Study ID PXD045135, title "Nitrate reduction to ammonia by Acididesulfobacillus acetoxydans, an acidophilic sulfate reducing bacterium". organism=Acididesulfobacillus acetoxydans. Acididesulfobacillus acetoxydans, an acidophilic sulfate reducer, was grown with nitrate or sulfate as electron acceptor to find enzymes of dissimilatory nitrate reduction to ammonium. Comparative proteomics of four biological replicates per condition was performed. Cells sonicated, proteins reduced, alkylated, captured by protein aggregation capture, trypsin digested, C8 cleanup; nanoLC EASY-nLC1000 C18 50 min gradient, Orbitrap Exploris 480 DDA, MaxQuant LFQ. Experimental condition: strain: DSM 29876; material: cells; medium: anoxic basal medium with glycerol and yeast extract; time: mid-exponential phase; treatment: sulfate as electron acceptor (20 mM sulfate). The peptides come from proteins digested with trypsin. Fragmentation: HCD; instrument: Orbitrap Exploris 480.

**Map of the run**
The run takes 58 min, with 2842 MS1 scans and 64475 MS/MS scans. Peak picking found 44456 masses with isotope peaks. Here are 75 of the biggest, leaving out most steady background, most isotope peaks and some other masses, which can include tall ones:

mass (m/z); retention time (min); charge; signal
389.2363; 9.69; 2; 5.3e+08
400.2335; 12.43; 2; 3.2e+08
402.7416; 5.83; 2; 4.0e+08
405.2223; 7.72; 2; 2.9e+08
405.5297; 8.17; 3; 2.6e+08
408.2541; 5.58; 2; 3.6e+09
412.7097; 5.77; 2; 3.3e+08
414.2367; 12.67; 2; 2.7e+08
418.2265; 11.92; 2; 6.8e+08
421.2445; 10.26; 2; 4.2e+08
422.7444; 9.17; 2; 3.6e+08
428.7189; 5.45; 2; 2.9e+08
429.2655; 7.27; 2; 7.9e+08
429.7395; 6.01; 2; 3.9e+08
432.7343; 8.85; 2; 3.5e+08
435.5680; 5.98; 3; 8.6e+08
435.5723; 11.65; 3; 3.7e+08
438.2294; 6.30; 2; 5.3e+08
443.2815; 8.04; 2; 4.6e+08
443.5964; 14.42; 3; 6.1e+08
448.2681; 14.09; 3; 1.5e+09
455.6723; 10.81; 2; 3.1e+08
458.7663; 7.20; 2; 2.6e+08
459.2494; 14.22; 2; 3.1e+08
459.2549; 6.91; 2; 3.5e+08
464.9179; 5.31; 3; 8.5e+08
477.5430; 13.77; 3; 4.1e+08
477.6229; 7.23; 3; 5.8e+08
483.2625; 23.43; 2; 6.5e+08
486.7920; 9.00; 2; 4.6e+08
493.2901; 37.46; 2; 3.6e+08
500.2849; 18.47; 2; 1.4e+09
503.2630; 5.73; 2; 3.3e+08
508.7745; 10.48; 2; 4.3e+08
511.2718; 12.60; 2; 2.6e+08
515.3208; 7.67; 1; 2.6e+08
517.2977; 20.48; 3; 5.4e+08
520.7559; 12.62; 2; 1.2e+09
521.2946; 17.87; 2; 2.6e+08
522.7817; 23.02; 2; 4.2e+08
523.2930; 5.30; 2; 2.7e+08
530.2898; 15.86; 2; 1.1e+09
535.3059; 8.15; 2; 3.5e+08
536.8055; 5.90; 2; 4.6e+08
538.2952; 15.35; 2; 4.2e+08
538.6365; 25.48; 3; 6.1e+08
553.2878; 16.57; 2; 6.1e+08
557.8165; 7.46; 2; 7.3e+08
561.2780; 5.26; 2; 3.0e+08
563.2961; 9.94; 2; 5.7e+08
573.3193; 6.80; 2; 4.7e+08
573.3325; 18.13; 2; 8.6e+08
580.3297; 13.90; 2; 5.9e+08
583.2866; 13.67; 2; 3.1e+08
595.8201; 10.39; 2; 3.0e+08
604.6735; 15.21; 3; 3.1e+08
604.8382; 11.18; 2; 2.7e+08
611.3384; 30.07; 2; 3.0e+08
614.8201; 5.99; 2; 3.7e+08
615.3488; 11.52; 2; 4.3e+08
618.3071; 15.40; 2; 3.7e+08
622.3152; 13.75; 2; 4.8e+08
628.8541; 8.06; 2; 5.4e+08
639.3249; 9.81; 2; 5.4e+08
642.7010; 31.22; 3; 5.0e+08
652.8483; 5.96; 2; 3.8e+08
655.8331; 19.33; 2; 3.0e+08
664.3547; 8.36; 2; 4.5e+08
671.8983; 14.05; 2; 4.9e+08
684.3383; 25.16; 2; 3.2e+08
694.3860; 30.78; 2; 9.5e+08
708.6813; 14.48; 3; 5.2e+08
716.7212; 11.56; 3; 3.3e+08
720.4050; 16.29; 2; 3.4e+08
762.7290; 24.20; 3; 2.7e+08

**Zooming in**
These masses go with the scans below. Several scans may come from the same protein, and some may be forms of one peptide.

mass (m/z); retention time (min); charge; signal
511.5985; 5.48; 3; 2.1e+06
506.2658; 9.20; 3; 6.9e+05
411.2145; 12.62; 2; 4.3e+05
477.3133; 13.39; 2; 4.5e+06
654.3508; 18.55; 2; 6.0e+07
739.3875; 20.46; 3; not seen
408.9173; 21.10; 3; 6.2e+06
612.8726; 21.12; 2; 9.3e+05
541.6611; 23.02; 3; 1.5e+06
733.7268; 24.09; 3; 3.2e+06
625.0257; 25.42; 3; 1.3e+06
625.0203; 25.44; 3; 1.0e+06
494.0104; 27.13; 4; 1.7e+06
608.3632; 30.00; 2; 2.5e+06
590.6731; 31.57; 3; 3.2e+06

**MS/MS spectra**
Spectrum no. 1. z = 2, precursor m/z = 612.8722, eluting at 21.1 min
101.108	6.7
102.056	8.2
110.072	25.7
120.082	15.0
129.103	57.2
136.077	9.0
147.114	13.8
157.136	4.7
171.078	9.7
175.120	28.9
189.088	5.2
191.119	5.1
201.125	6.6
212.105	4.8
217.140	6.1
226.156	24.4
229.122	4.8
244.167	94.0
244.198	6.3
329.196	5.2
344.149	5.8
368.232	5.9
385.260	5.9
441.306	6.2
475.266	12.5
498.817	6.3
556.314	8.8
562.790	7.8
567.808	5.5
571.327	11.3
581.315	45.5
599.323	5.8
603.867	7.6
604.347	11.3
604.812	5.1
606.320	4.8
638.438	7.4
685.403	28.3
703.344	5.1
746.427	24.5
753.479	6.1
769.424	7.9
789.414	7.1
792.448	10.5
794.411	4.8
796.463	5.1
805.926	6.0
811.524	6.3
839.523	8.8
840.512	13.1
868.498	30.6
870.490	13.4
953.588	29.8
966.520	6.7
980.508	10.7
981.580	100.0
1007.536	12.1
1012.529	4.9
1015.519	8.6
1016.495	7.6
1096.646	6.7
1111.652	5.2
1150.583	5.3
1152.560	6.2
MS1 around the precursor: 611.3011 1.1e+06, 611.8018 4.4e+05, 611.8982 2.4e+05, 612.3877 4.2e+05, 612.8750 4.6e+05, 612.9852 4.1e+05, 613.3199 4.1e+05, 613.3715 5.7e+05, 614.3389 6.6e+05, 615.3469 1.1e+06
Annotated peaks: imm(K) (101.11), y1-H2O (129.10), y1 (147.11), a2 (201.13), y2-H2O (226.16), b2 (229.12), y2 (244.17), b3 (344.15), y8 2+ (441.31), y9 2+ (498.82), parent-H2O 2+ (603.87), b7 (769.42), b8 (868.50), a9 (953.59), b9 (981.58), y10 (1111.65)
Putative peptide: IDDLGRVVIPK
Conf.: 0.99

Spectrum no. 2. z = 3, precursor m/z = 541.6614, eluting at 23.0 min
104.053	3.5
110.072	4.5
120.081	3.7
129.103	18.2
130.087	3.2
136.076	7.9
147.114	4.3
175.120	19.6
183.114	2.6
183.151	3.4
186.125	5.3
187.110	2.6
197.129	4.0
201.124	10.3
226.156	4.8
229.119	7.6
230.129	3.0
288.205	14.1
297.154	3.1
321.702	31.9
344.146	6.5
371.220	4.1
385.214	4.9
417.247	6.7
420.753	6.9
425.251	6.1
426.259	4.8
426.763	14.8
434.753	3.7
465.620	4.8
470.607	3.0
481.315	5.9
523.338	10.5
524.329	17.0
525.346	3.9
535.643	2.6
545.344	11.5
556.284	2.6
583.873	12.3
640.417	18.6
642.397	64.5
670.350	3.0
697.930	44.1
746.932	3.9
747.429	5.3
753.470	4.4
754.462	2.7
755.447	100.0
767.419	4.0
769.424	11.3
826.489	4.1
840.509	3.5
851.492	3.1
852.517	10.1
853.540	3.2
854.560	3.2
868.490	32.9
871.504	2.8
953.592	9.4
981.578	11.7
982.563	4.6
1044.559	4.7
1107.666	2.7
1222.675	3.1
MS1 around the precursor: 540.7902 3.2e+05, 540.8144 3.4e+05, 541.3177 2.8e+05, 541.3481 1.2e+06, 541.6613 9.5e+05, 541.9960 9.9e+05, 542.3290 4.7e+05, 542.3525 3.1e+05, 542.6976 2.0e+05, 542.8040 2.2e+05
Against scan 1, the neutral mass is about 398.23 Da heavier. Shared peaks include that scan's b2, b3, b7, b8 and b9. Moved by the same mass, divided by the ion's charge: scan 1's y1 to 545.34 (y4 here), y2 to 642.40 (y5 here), y8 2+ to 640.42 (y11 2+ here), y9 2+ to 697.93 (y12 2+ here).
Annotated peaks: y1 (175.12), a2 (201.12), internal PK (226.16), b2 (229.12), y2 (288.21), y5 2+ (321.70), b3 (344.15), b7 2+ (385.21), y3 (417.25), b8 2+ (434.75), y12 3+ (465.62), y4 (545.34), y10 2+ (583.87), y11 2+ (640.42), y5 (642.40), b6 (670.35), y12 2+ (697.93), y13-NH3 2+ (746.93), y13-NH3 2+ M+1 (747.43), y13 2+ (755.45), b7 (769.42), y7 (854.56), b8 (868.49), b9 (981.58)
Putative peptide: IDDLGRVVIPKEIR
Conf.: 0.99

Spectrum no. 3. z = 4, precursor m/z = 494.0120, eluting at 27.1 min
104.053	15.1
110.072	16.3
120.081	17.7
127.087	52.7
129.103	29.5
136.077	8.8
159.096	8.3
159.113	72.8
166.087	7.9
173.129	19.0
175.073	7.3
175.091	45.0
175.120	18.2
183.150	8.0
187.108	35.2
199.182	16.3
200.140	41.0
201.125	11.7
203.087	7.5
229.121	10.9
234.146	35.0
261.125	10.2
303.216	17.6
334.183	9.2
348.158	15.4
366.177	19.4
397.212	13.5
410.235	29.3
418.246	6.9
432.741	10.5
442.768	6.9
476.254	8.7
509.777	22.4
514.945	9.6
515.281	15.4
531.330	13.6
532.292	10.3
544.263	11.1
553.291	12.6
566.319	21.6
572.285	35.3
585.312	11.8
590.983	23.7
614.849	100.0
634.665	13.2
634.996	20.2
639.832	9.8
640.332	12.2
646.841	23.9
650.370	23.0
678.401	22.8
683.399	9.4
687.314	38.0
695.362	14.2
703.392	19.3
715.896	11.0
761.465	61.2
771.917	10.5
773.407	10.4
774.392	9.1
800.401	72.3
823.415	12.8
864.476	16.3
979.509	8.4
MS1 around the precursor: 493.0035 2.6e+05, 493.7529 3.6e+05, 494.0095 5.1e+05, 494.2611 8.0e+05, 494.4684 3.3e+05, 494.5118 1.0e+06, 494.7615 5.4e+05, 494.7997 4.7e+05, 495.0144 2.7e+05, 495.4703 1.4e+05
Annotated peaks: imm(M) (104.05), imm(H) (110.07), imm(F) (120.08), y1-H2O (129.10), a2 (175.09), b2 (203.09), y2 (303.22), internal LDH (366.18), y3 (418.25), y6 2+ (432.74), y16 4+ (476.25), y13 3+ (514.95), y13 3+ M+1 (515.28), y4 (531.33), internal FLDR (532.29), y14 3+ (553.29), y15 3+ (590.98), y16 3+ (634.67), y16 3+ M+1 (635.00), y11 2+ (646.84), y5 (678.40), y12 2+ (703.39), y13 2+ (771.92), y6 (864.48), y7 (979.51)
Putative peptide: AMLDHLGAGKDWFLDRK
Conf.: 0.99

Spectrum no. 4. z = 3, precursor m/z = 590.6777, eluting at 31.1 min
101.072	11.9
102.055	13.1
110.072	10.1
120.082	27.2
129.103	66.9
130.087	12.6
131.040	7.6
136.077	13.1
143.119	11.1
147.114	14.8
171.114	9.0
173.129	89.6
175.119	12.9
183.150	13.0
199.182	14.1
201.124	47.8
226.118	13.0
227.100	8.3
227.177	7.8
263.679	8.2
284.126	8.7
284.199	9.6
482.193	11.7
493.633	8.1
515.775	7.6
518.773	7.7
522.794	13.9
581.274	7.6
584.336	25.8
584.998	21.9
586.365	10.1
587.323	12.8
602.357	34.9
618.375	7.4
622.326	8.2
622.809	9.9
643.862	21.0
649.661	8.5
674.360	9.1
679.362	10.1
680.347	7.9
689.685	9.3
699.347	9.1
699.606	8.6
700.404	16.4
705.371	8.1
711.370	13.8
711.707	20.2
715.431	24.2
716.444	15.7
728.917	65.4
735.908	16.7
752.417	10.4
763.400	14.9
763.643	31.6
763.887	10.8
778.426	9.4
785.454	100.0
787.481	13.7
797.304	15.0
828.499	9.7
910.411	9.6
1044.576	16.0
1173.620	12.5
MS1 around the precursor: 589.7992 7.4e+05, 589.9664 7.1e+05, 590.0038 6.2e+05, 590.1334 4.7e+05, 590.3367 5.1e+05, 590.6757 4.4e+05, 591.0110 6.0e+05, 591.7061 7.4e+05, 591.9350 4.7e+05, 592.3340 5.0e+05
Annotated peaks: imm(Q) (101.07), imm(E) (102.06), y1-H2O (129.10), y1-NH3 (130.09), internal LG-CO (143.12), y1 (147.11), internal LG (171.11), a2 (173.13), internal LL-CO (199.18), b2 (201.12), internal LL (227.18), internal LGL (284.20), y9 2+ (522.79), parent-NH3 3+ (585.00), y10 2+ (587.32), y11 2+ (643.86), y12 2+ (700.40), y13 2+ (728.92), y14 2+ (785.45), y7 (787.48), y9 (1044.58), y10 (1173.62)
Putative peptide: TVLGLLEQEGLRSQVK
Conf.: 0.99

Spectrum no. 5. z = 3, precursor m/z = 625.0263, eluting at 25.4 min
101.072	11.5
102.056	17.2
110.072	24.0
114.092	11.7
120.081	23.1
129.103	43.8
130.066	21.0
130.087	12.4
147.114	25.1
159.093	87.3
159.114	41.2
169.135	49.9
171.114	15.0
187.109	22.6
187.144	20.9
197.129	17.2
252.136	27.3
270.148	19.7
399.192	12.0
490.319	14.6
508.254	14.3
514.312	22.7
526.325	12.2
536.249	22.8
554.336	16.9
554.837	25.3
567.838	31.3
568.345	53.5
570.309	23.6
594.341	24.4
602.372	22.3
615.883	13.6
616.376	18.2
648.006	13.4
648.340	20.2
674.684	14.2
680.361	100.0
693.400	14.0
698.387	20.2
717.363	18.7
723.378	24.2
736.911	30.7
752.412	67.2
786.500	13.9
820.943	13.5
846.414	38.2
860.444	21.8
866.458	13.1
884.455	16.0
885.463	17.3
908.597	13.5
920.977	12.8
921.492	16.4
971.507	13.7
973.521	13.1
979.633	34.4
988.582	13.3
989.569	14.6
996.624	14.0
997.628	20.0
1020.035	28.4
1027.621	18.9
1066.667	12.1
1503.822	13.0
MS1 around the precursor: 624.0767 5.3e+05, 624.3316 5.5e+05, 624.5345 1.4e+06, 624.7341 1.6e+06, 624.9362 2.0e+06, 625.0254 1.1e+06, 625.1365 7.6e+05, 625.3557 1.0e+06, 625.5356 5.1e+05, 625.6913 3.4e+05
Annotated peaks: y1-H2O (129.10), y1-NH3 (130.09), y1 (147.11), a2 (159.11), b2 (187.11), b3-H2O (270.15), y9 2+ (490.32), y13 2+ (693.40), y14 2+ (736.91), y9 (979.63), y10 (1066.67)
Putative peptide: SVTLSSTMSPAVKINPLK
Conf.: 0.90
Probable second peptide in the scan: LGTQGLQWPVPTAEHPGTKFLHEGKFSR, charge 5, m/z 624.53; its peaks: b2 (171.11), y5 (594.34), b7 (698.39), y6 (723.38), y7 (860.44), y8 (973.52), y13 (1503.82)

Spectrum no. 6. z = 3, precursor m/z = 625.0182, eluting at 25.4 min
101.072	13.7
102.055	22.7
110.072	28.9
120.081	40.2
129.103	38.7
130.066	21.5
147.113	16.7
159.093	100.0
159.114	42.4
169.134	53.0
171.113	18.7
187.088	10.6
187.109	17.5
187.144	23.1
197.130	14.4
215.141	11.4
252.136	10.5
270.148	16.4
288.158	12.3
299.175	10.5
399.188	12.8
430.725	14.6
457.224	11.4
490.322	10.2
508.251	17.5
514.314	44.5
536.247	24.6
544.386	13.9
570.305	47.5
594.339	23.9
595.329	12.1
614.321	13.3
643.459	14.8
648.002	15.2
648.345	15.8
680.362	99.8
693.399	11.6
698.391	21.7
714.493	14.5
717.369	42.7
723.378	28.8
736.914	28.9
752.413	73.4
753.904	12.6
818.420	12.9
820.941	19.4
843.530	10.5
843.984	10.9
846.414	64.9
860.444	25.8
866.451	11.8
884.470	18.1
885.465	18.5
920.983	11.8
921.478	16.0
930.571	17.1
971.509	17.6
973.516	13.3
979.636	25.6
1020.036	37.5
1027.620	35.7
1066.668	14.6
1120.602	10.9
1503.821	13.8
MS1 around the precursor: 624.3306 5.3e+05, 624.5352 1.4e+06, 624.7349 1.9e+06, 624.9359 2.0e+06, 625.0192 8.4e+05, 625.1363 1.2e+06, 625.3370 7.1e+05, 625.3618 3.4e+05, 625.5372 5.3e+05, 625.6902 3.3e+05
Same precursor as scan 5 and at about the same time. The peaks in common include that scan's b2, y1, y9, y9 2+, y10, y13 2+ and y14 2+.
Annotated peaks: y1-H2O (129.10), y1 (147.11), a2 (159.11), b2 (187.11), b3-H2O (270.15), b3 (288.16), y9 2+ (490.32), y13 2+ (693.40), y14 2+ (736.91), y16 2+ (843.98), y9 (979.64), y10 (1066.67)
Putative peptide: SVTLSSTMSPAVKINPLK
Conf.: 0.90
Probable second peptide in the scan: LGTQGLQWPVPTAEHPGTKFLHEGKFSR, charge 5, m/z 624.53; its peaks: b2 (171.11), y5 (594.34), b7 (698.39), y7 (860.44), b8 (884.47), y9 (1120.60), y13 (1503.82)

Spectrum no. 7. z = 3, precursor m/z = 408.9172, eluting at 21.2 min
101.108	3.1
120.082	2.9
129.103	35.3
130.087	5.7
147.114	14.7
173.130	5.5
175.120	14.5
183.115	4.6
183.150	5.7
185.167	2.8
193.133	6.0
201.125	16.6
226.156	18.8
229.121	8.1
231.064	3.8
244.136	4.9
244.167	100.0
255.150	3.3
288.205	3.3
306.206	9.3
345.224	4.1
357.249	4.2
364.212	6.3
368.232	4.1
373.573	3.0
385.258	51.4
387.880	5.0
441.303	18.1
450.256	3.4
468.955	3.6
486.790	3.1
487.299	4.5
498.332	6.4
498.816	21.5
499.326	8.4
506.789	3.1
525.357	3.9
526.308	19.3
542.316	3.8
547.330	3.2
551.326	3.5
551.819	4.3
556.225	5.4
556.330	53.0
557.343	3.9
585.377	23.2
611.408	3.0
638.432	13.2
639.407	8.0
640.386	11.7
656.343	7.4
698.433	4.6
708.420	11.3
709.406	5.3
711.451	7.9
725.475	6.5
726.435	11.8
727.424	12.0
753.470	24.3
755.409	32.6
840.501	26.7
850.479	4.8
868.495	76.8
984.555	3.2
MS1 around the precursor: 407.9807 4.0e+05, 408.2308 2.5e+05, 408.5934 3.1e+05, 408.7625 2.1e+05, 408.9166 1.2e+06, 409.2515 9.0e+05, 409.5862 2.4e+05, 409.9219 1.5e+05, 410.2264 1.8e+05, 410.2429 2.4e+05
Same neutral mass as scan 1, at another charge and at about the same time. The peaks in common include that scan's b2, b8, y1, y2, y8 2+ and y9 2+.
Annotated peaks: imm(K) (101.11), y1-H2O (129.10), y1-NH3 (130.09), y1 (147.11), a2 (201.13), y2-H2O (226.16), b2 (229.12), internal DD (231.06), y2 (244.17), y3 (357.25), y8 2+ (441.30), y9 2+ (498.82), y10-H2O 2+ (547.33), y10 2+ (556.33), a8 (840.50), b8-H2O (850.48), b8 (868.50)
Putative peptide: IDDLGRVVIPK
Conf.: 0.99

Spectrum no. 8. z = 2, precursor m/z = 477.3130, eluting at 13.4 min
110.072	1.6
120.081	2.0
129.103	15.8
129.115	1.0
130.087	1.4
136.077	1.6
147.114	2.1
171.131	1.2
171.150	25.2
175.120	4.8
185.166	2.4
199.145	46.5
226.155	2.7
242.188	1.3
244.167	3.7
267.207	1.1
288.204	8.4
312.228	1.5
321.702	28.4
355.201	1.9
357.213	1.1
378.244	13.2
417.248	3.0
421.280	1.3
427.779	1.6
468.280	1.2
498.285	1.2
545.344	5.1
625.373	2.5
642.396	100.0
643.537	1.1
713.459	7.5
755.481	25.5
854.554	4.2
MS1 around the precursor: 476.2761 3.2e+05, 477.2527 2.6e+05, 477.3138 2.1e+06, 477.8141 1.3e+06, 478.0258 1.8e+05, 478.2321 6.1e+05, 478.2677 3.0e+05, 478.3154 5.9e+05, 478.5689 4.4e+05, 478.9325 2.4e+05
Relative to scan 2, this peptide measures about 669.35 Da lighter. Shared peaks include scan 2's y1, y2, y3, y4, y5, y5 2+ and y7. Moved by the same mass: scan 2's b8 to 199.15 (b2 here), b9 to 312.23 (b3 here).
Annotated peaks: imm(R) (129.12), a2 (171.15), y1 (175.12), b2 (199.15), internal PK (226.16), y2 (288.20), b3 (312.23), y5 2+ (321.70), internal PKE (355.20), y6 2+ (378.24), y3 (417.25), y7 2+ (427.78), y4 (545.34), y5-NH3 (625.37), y5 (642.40), y6 (755.48), y7 (854.55)
Putative peptide: VVIPKEIR
Conf.: 0.99

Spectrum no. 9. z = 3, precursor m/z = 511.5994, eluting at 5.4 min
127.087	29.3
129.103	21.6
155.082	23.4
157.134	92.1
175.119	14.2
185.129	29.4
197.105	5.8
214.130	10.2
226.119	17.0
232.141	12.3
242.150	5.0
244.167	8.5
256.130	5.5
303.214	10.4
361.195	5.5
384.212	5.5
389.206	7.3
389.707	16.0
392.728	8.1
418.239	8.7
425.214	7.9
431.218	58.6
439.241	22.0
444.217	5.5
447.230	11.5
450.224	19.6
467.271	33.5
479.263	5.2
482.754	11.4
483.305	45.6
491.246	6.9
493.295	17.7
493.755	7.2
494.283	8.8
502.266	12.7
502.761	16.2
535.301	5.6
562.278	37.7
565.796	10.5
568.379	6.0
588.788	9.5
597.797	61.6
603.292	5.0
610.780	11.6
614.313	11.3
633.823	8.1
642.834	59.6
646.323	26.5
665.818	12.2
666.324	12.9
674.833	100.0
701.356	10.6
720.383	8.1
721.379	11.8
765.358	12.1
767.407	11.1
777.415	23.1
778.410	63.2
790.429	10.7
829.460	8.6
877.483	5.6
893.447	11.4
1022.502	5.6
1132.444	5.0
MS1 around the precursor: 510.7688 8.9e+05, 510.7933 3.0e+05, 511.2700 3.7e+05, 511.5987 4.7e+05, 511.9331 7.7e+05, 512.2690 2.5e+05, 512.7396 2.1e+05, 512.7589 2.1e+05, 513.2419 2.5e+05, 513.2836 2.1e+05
Annotated peaks: y1-H2O (129.10), a2 (157.13), b2 (185.13), internal GPA (226.12), b3 (242.15), y2 (303.21), y3 (418.24), y11 3+ (431.22), y7 2+ (447.23), y12 3+ (450.22), b10 2+ (493.76), y9 2+ (562.28), y10-CH4SO 2+ (565.80), y10-H2O 2+ (588.79), y10 2+ (597.80), y12-CH4SO 2+ (642.83), y11 2+ (646.32), y12-H2O 2+ (665.82), y12-NH3 2+ (666.32), y12 2+ (674.83), y6-CH4SO (701.36), y6 (765.36), y7-CH4SO (829.46), y7 (893.45), y8 (1022.50)
Putative peptide: ALGPATEKAM(+15.99)EDRK
Conf.: 0.99

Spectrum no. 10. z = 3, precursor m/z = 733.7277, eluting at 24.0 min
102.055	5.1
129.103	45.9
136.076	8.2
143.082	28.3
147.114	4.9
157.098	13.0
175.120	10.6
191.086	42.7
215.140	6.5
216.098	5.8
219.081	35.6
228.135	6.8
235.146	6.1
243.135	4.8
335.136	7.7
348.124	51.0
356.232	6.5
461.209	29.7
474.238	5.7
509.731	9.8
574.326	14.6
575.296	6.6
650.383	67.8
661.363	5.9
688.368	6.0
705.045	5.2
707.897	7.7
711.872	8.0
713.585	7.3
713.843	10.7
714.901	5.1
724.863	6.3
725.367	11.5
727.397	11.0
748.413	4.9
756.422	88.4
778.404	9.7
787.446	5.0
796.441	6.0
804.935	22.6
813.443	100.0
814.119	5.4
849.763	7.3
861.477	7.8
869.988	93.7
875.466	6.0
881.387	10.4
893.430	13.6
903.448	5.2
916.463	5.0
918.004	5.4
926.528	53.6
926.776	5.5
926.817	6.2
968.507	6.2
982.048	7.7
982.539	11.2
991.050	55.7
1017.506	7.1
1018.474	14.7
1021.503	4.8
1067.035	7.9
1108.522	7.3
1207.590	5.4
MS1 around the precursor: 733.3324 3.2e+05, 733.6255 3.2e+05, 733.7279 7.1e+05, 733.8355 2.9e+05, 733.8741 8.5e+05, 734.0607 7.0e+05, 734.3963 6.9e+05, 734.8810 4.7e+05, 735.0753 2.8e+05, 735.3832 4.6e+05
Annotated peaks: imm(E) (102.06), y1 (175.12), a2 (191.09), internal LT (215.14), b2 (219.08), internal LN (228.14), internal EL (243.14), b3 (348.12), b4 (461.21), y5 (575.30), y11 2+ (650.38), y12 2+ (707.90), y13 2+ (756.42), y7 (787.45), y14-NH3 2+ (804.94), y14 2+ (813.44), y15-NH3 2+ (861.48), y15 2+ (869.99), y16 2+ (926.53), y17-H2O 2+ (982.05), y17-NH3 2+ (982.54), y17 2+ (991.05)
Putative peptide: SMELLNPDVRKEVLTGQNR
Conf.: 0.99

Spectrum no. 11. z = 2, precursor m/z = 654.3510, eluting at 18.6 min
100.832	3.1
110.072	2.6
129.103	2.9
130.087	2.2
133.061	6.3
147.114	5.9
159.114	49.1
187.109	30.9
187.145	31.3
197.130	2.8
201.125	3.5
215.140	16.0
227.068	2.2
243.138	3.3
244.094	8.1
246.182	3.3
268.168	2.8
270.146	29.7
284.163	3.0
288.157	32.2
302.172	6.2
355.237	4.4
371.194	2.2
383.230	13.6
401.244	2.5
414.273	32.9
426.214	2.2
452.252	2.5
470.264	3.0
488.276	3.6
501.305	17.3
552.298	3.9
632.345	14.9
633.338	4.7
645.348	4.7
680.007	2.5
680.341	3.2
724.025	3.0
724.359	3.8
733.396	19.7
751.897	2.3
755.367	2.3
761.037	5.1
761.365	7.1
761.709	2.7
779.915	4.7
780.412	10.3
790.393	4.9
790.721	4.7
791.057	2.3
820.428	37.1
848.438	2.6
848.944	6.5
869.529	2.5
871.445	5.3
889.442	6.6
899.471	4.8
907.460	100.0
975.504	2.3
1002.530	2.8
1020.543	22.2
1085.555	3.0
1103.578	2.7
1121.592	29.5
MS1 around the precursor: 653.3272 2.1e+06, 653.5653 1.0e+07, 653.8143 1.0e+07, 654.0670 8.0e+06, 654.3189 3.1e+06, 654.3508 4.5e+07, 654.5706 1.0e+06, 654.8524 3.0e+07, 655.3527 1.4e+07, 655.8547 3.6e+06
Compared with scan 6, this peptide measures about 565.35 Da lighter. Shared peaks include scan 6's b2, b3 and y1.
Annotated peaks: y1-H2O (129.10), y1-NH3 (130.09), y1 (147.11), a2 (159.11), b2 (187.11), internal TL-CO (187.15), internal TL-H2O (197.13), internal VT (201.13), internal TL (215.14), y2 (246.18), internal PAV (268.17), b3-H2O (270.15), internal TLS-H2O (284.16), b3 (288.16), internal TLS (302.17), b4-H2O (383.23), b4 (401.24), y4 (414.27), b5-H2O (470.26), b5 (488.28), y5 (501.31), y11-H2O 2+ (552.30), y6 (632.35), parent-H2O 2+ (645.35), y7 (733.40), y8 (820.43), y9-H2O (889.44), y9 (907.46), y10-H2O (1002.53), y10 (1020.54), y11-H2O (1103.58), y11 (1121.59)
Putative peptide: SVTLSSTMSPAVK
Conf.: 0.99

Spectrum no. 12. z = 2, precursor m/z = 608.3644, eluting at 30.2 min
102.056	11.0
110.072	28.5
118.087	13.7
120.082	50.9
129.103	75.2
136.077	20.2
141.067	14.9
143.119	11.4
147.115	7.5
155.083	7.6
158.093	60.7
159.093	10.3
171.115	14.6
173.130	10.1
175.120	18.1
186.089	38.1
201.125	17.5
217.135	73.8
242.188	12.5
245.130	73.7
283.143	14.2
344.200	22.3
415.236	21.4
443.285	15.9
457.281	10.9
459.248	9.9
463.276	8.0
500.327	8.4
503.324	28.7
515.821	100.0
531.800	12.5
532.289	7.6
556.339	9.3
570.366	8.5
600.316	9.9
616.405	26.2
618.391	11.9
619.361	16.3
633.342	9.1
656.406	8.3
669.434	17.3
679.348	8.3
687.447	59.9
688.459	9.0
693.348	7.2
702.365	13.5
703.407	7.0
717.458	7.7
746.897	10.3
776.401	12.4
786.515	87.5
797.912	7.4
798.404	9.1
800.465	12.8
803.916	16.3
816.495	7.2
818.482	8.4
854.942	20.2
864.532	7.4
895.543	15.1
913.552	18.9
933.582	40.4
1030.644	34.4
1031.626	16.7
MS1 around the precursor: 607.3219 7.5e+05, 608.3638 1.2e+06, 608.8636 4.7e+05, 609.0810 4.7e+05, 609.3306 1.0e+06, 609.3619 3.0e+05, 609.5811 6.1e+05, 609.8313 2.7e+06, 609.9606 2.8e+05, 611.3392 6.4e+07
Annotated peaks: y1 (118.09), imm(F) (120.08), internal VA-CO (143.12), a2 (158.09), internal VA (171.12), internal SL-CO (173.13), b2 (186.09), internal SL (201.13), internal PF-CO (217.14), internal LK (242.19), internal PF (245.13), b3 (283.14), internal PFV (344.20), internal APFV (415.24), y5 (503.32), y10 2+ (515.82), b6 (600.32), y6 (616.41), y7-H2O (669.43), y7 (687.45), y8 (786.52), y9 (933.58), y10 (1030.64)
Putative peptide: NAPFVALKGSLV
Conf.: 0.99

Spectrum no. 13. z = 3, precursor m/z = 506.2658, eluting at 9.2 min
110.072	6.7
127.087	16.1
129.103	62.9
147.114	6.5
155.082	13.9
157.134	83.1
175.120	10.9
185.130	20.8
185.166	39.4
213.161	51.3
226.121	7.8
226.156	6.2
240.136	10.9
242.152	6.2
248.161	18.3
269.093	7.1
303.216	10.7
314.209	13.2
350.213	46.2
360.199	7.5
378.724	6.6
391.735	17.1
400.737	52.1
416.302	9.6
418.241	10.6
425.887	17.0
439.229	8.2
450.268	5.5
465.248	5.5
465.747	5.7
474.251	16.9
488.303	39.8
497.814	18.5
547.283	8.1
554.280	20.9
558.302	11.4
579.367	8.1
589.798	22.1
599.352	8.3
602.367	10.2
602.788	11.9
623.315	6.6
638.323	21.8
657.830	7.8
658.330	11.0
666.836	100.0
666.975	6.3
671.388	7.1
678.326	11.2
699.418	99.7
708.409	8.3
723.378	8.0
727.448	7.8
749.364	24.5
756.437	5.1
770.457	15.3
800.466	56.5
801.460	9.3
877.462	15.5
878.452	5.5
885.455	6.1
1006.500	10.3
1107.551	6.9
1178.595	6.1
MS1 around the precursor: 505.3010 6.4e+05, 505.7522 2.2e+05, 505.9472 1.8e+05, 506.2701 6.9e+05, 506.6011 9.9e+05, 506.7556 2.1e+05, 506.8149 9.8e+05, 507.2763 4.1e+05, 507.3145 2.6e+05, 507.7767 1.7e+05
Relative to scan 9, the neutral mass is about 16.00 Da lighter. Shared peaks include that scan's b2, b3, y2 and y3. Shifted by that mass, divided by the ion's charge: scan 9's y6 to 749.36, y7 to 877.46, y7 2+ to 439.23, y8 to 1006.50, y9 2+ to 554.28.
Annotated peaks: y1-H2O (129.10), y1 (147.11), a2 (157.13), b2 (185.13), internal GPA (226.12), b3 (242.15), y2 (303.22), y3 (418.24), y11 3+ (425.89), y7 2+ (439.23), y4 (547.28), y9 2+ (554.28), y10 2+ (589.80), y11 2+ (638.32), y12-H2O 2+ (657.83), y12-NH3 2+ (658.33), y12 2+ (666.84), y5 (678.33), y13 2+ (723.38), y6 (749.36), y7 (877.46), y8 (1006.50), y9 (1107.55), y10 (1178.60)
Putative peptide: ALGPATEKAMEDRK
Conf.: 0.99
Probable second peptide in the scan: LVTPGEKIR, charge 2, m/z 506.81; its peaks: y1 (175.12), b2 (213.16), b3 (314.21), y3 (416.30), y5 (602.37), y6 (699.42), y7 (800.47)

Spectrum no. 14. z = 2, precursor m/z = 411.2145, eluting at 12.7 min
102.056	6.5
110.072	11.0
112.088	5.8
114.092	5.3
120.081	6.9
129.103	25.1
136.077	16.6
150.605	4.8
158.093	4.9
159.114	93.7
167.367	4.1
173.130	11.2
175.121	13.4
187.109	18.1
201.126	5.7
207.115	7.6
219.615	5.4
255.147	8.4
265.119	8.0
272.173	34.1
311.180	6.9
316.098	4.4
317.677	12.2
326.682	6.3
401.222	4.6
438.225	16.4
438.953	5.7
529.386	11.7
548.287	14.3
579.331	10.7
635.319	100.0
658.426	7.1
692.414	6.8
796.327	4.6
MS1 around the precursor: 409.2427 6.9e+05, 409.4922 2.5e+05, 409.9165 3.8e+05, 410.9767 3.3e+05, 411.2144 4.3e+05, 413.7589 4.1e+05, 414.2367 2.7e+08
Annotated peaks: imm(E) (102.06), imm(R-NH3) (112.09), imm(F) (120.08), y1-NH3 (158.09), a2 (159.11), y1 (175.12), b2 (187.11), y2-NH3 (255.15), y2 (272.17), y3 (401.22), y4 (548.29), y5 (635.32)
Putative peptide: SVSFEPR
Conf.: 0.99

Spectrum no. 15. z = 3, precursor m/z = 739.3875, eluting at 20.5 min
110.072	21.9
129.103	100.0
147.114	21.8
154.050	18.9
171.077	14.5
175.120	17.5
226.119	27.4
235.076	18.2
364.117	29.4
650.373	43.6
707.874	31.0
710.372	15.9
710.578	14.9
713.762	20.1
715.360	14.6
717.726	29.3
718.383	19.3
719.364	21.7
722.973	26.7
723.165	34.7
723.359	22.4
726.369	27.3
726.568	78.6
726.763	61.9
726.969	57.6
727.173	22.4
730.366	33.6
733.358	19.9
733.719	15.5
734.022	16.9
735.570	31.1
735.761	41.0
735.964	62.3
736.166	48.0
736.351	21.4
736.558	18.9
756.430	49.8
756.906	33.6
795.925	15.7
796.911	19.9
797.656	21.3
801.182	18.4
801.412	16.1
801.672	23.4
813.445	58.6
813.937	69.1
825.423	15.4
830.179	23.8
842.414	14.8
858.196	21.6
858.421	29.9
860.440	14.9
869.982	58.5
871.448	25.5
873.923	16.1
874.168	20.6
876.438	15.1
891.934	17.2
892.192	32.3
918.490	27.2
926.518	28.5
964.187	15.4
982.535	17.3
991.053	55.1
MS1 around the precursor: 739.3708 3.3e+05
Annotated peaks: b2-CH4SO (171.08), y1 (175.12), b2 (235.08), b3 (364.12), y11 2+ (650.37), parent-CH4SO 3+ (717.73), y13 2+ (756.43), y14 2+ (813.45), y15 2+ (869.98), b15 2+ (871.45), y16 2+ (926.52), y17-NH3 2+ (982.54), y17 2+ (991.05)
Putative peptide: SM(+15.99)ELLNPDVRKEVLTGQNR picked at isotope +1
Conf.: 0.80
Other contenders: anything else (0.20)

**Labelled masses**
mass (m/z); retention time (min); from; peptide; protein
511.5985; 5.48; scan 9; ALGPATEKAM(+15.99)EDRK; Stage V sporulation protein T (A0A8S0W1U2)
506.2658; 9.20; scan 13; ALGPATEKAMEDRK; Stage V sporulation protein T (A0A8S0W1U2)
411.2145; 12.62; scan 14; SVSFEPR; Alcohol dehydrogenase GroES-like domain protein (A0A8S0Y2J9)
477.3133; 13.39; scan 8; VVIPKEIR; Stage V sporulation protein T (A0A8S0W1U2)
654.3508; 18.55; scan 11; SVTLSSTMSPAVK; rplA
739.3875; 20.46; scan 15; SM(+15.99)ELLNPDVRKEVLTGQNR picked at isotope +1 (uncertain); Glucose-1-phosphate adenylyltransferase (A0A8S0WHL3), if the peptide is right
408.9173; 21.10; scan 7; IDDLGRVVIPK; Stage V sporulation protein T (A0A8S0W1U2)
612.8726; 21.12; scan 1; IDDLGRVVIPK; Stage V sporulation protein T (A0A8S0W1U2)
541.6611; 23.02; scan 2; IDDLGRVVIPKEIR; Stage V sporulation protein T (A0A8S0W1U2)
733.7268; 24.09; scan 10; SMELLNPDVRKEVLTGQNR; Glucose-1-phosphate adenylyltransferase (A0A8S0WHL3)
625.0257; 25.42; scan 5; SVTLSSTMSPAVKINPLK; rplA
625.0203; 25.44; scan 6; SVTLSSTMSPAVKINPLK; rplA
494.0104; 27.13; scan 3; AMLDHLGAGKDWFLDRK; Glucose-1-phosphate adenylyltransferase (A0A8S0WHL3)
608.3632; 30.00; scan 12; NAPFVALKGSLV; Glucose-1-phosphate adenylyltransferase (A0A8S0WHL3)
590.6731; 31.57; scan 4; TVLGLLEQEGLRSQVK; Cobalamin (Vitamin B12)-binding domain protein (A0A8S0X081)

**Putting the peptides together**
- Scans 1, 2, 7, 8, 9 and 13: 4 peptides of Stage V sporulation protein T (DEACI_0532, A0A8S0W1U2). These scans cover residues 10-23 and 97-110 of its 187 residues.
- Scans 3, 10 and 12: 3 peptides of Glucose-1-phosphate adenylyltransferase (DEACI_0809, A0A8S0WHL3). These scans cover residues 63-79, 263-281 and 371-382 of its 382 residues. Scan 15 may belong here too.
- Scans 5, 6 and 11: 2 peptides of Large ribosomal subunit protein uL1 (rplA, A0A8S0X3I8). These scans cover residues 211-228 of its 230 residues.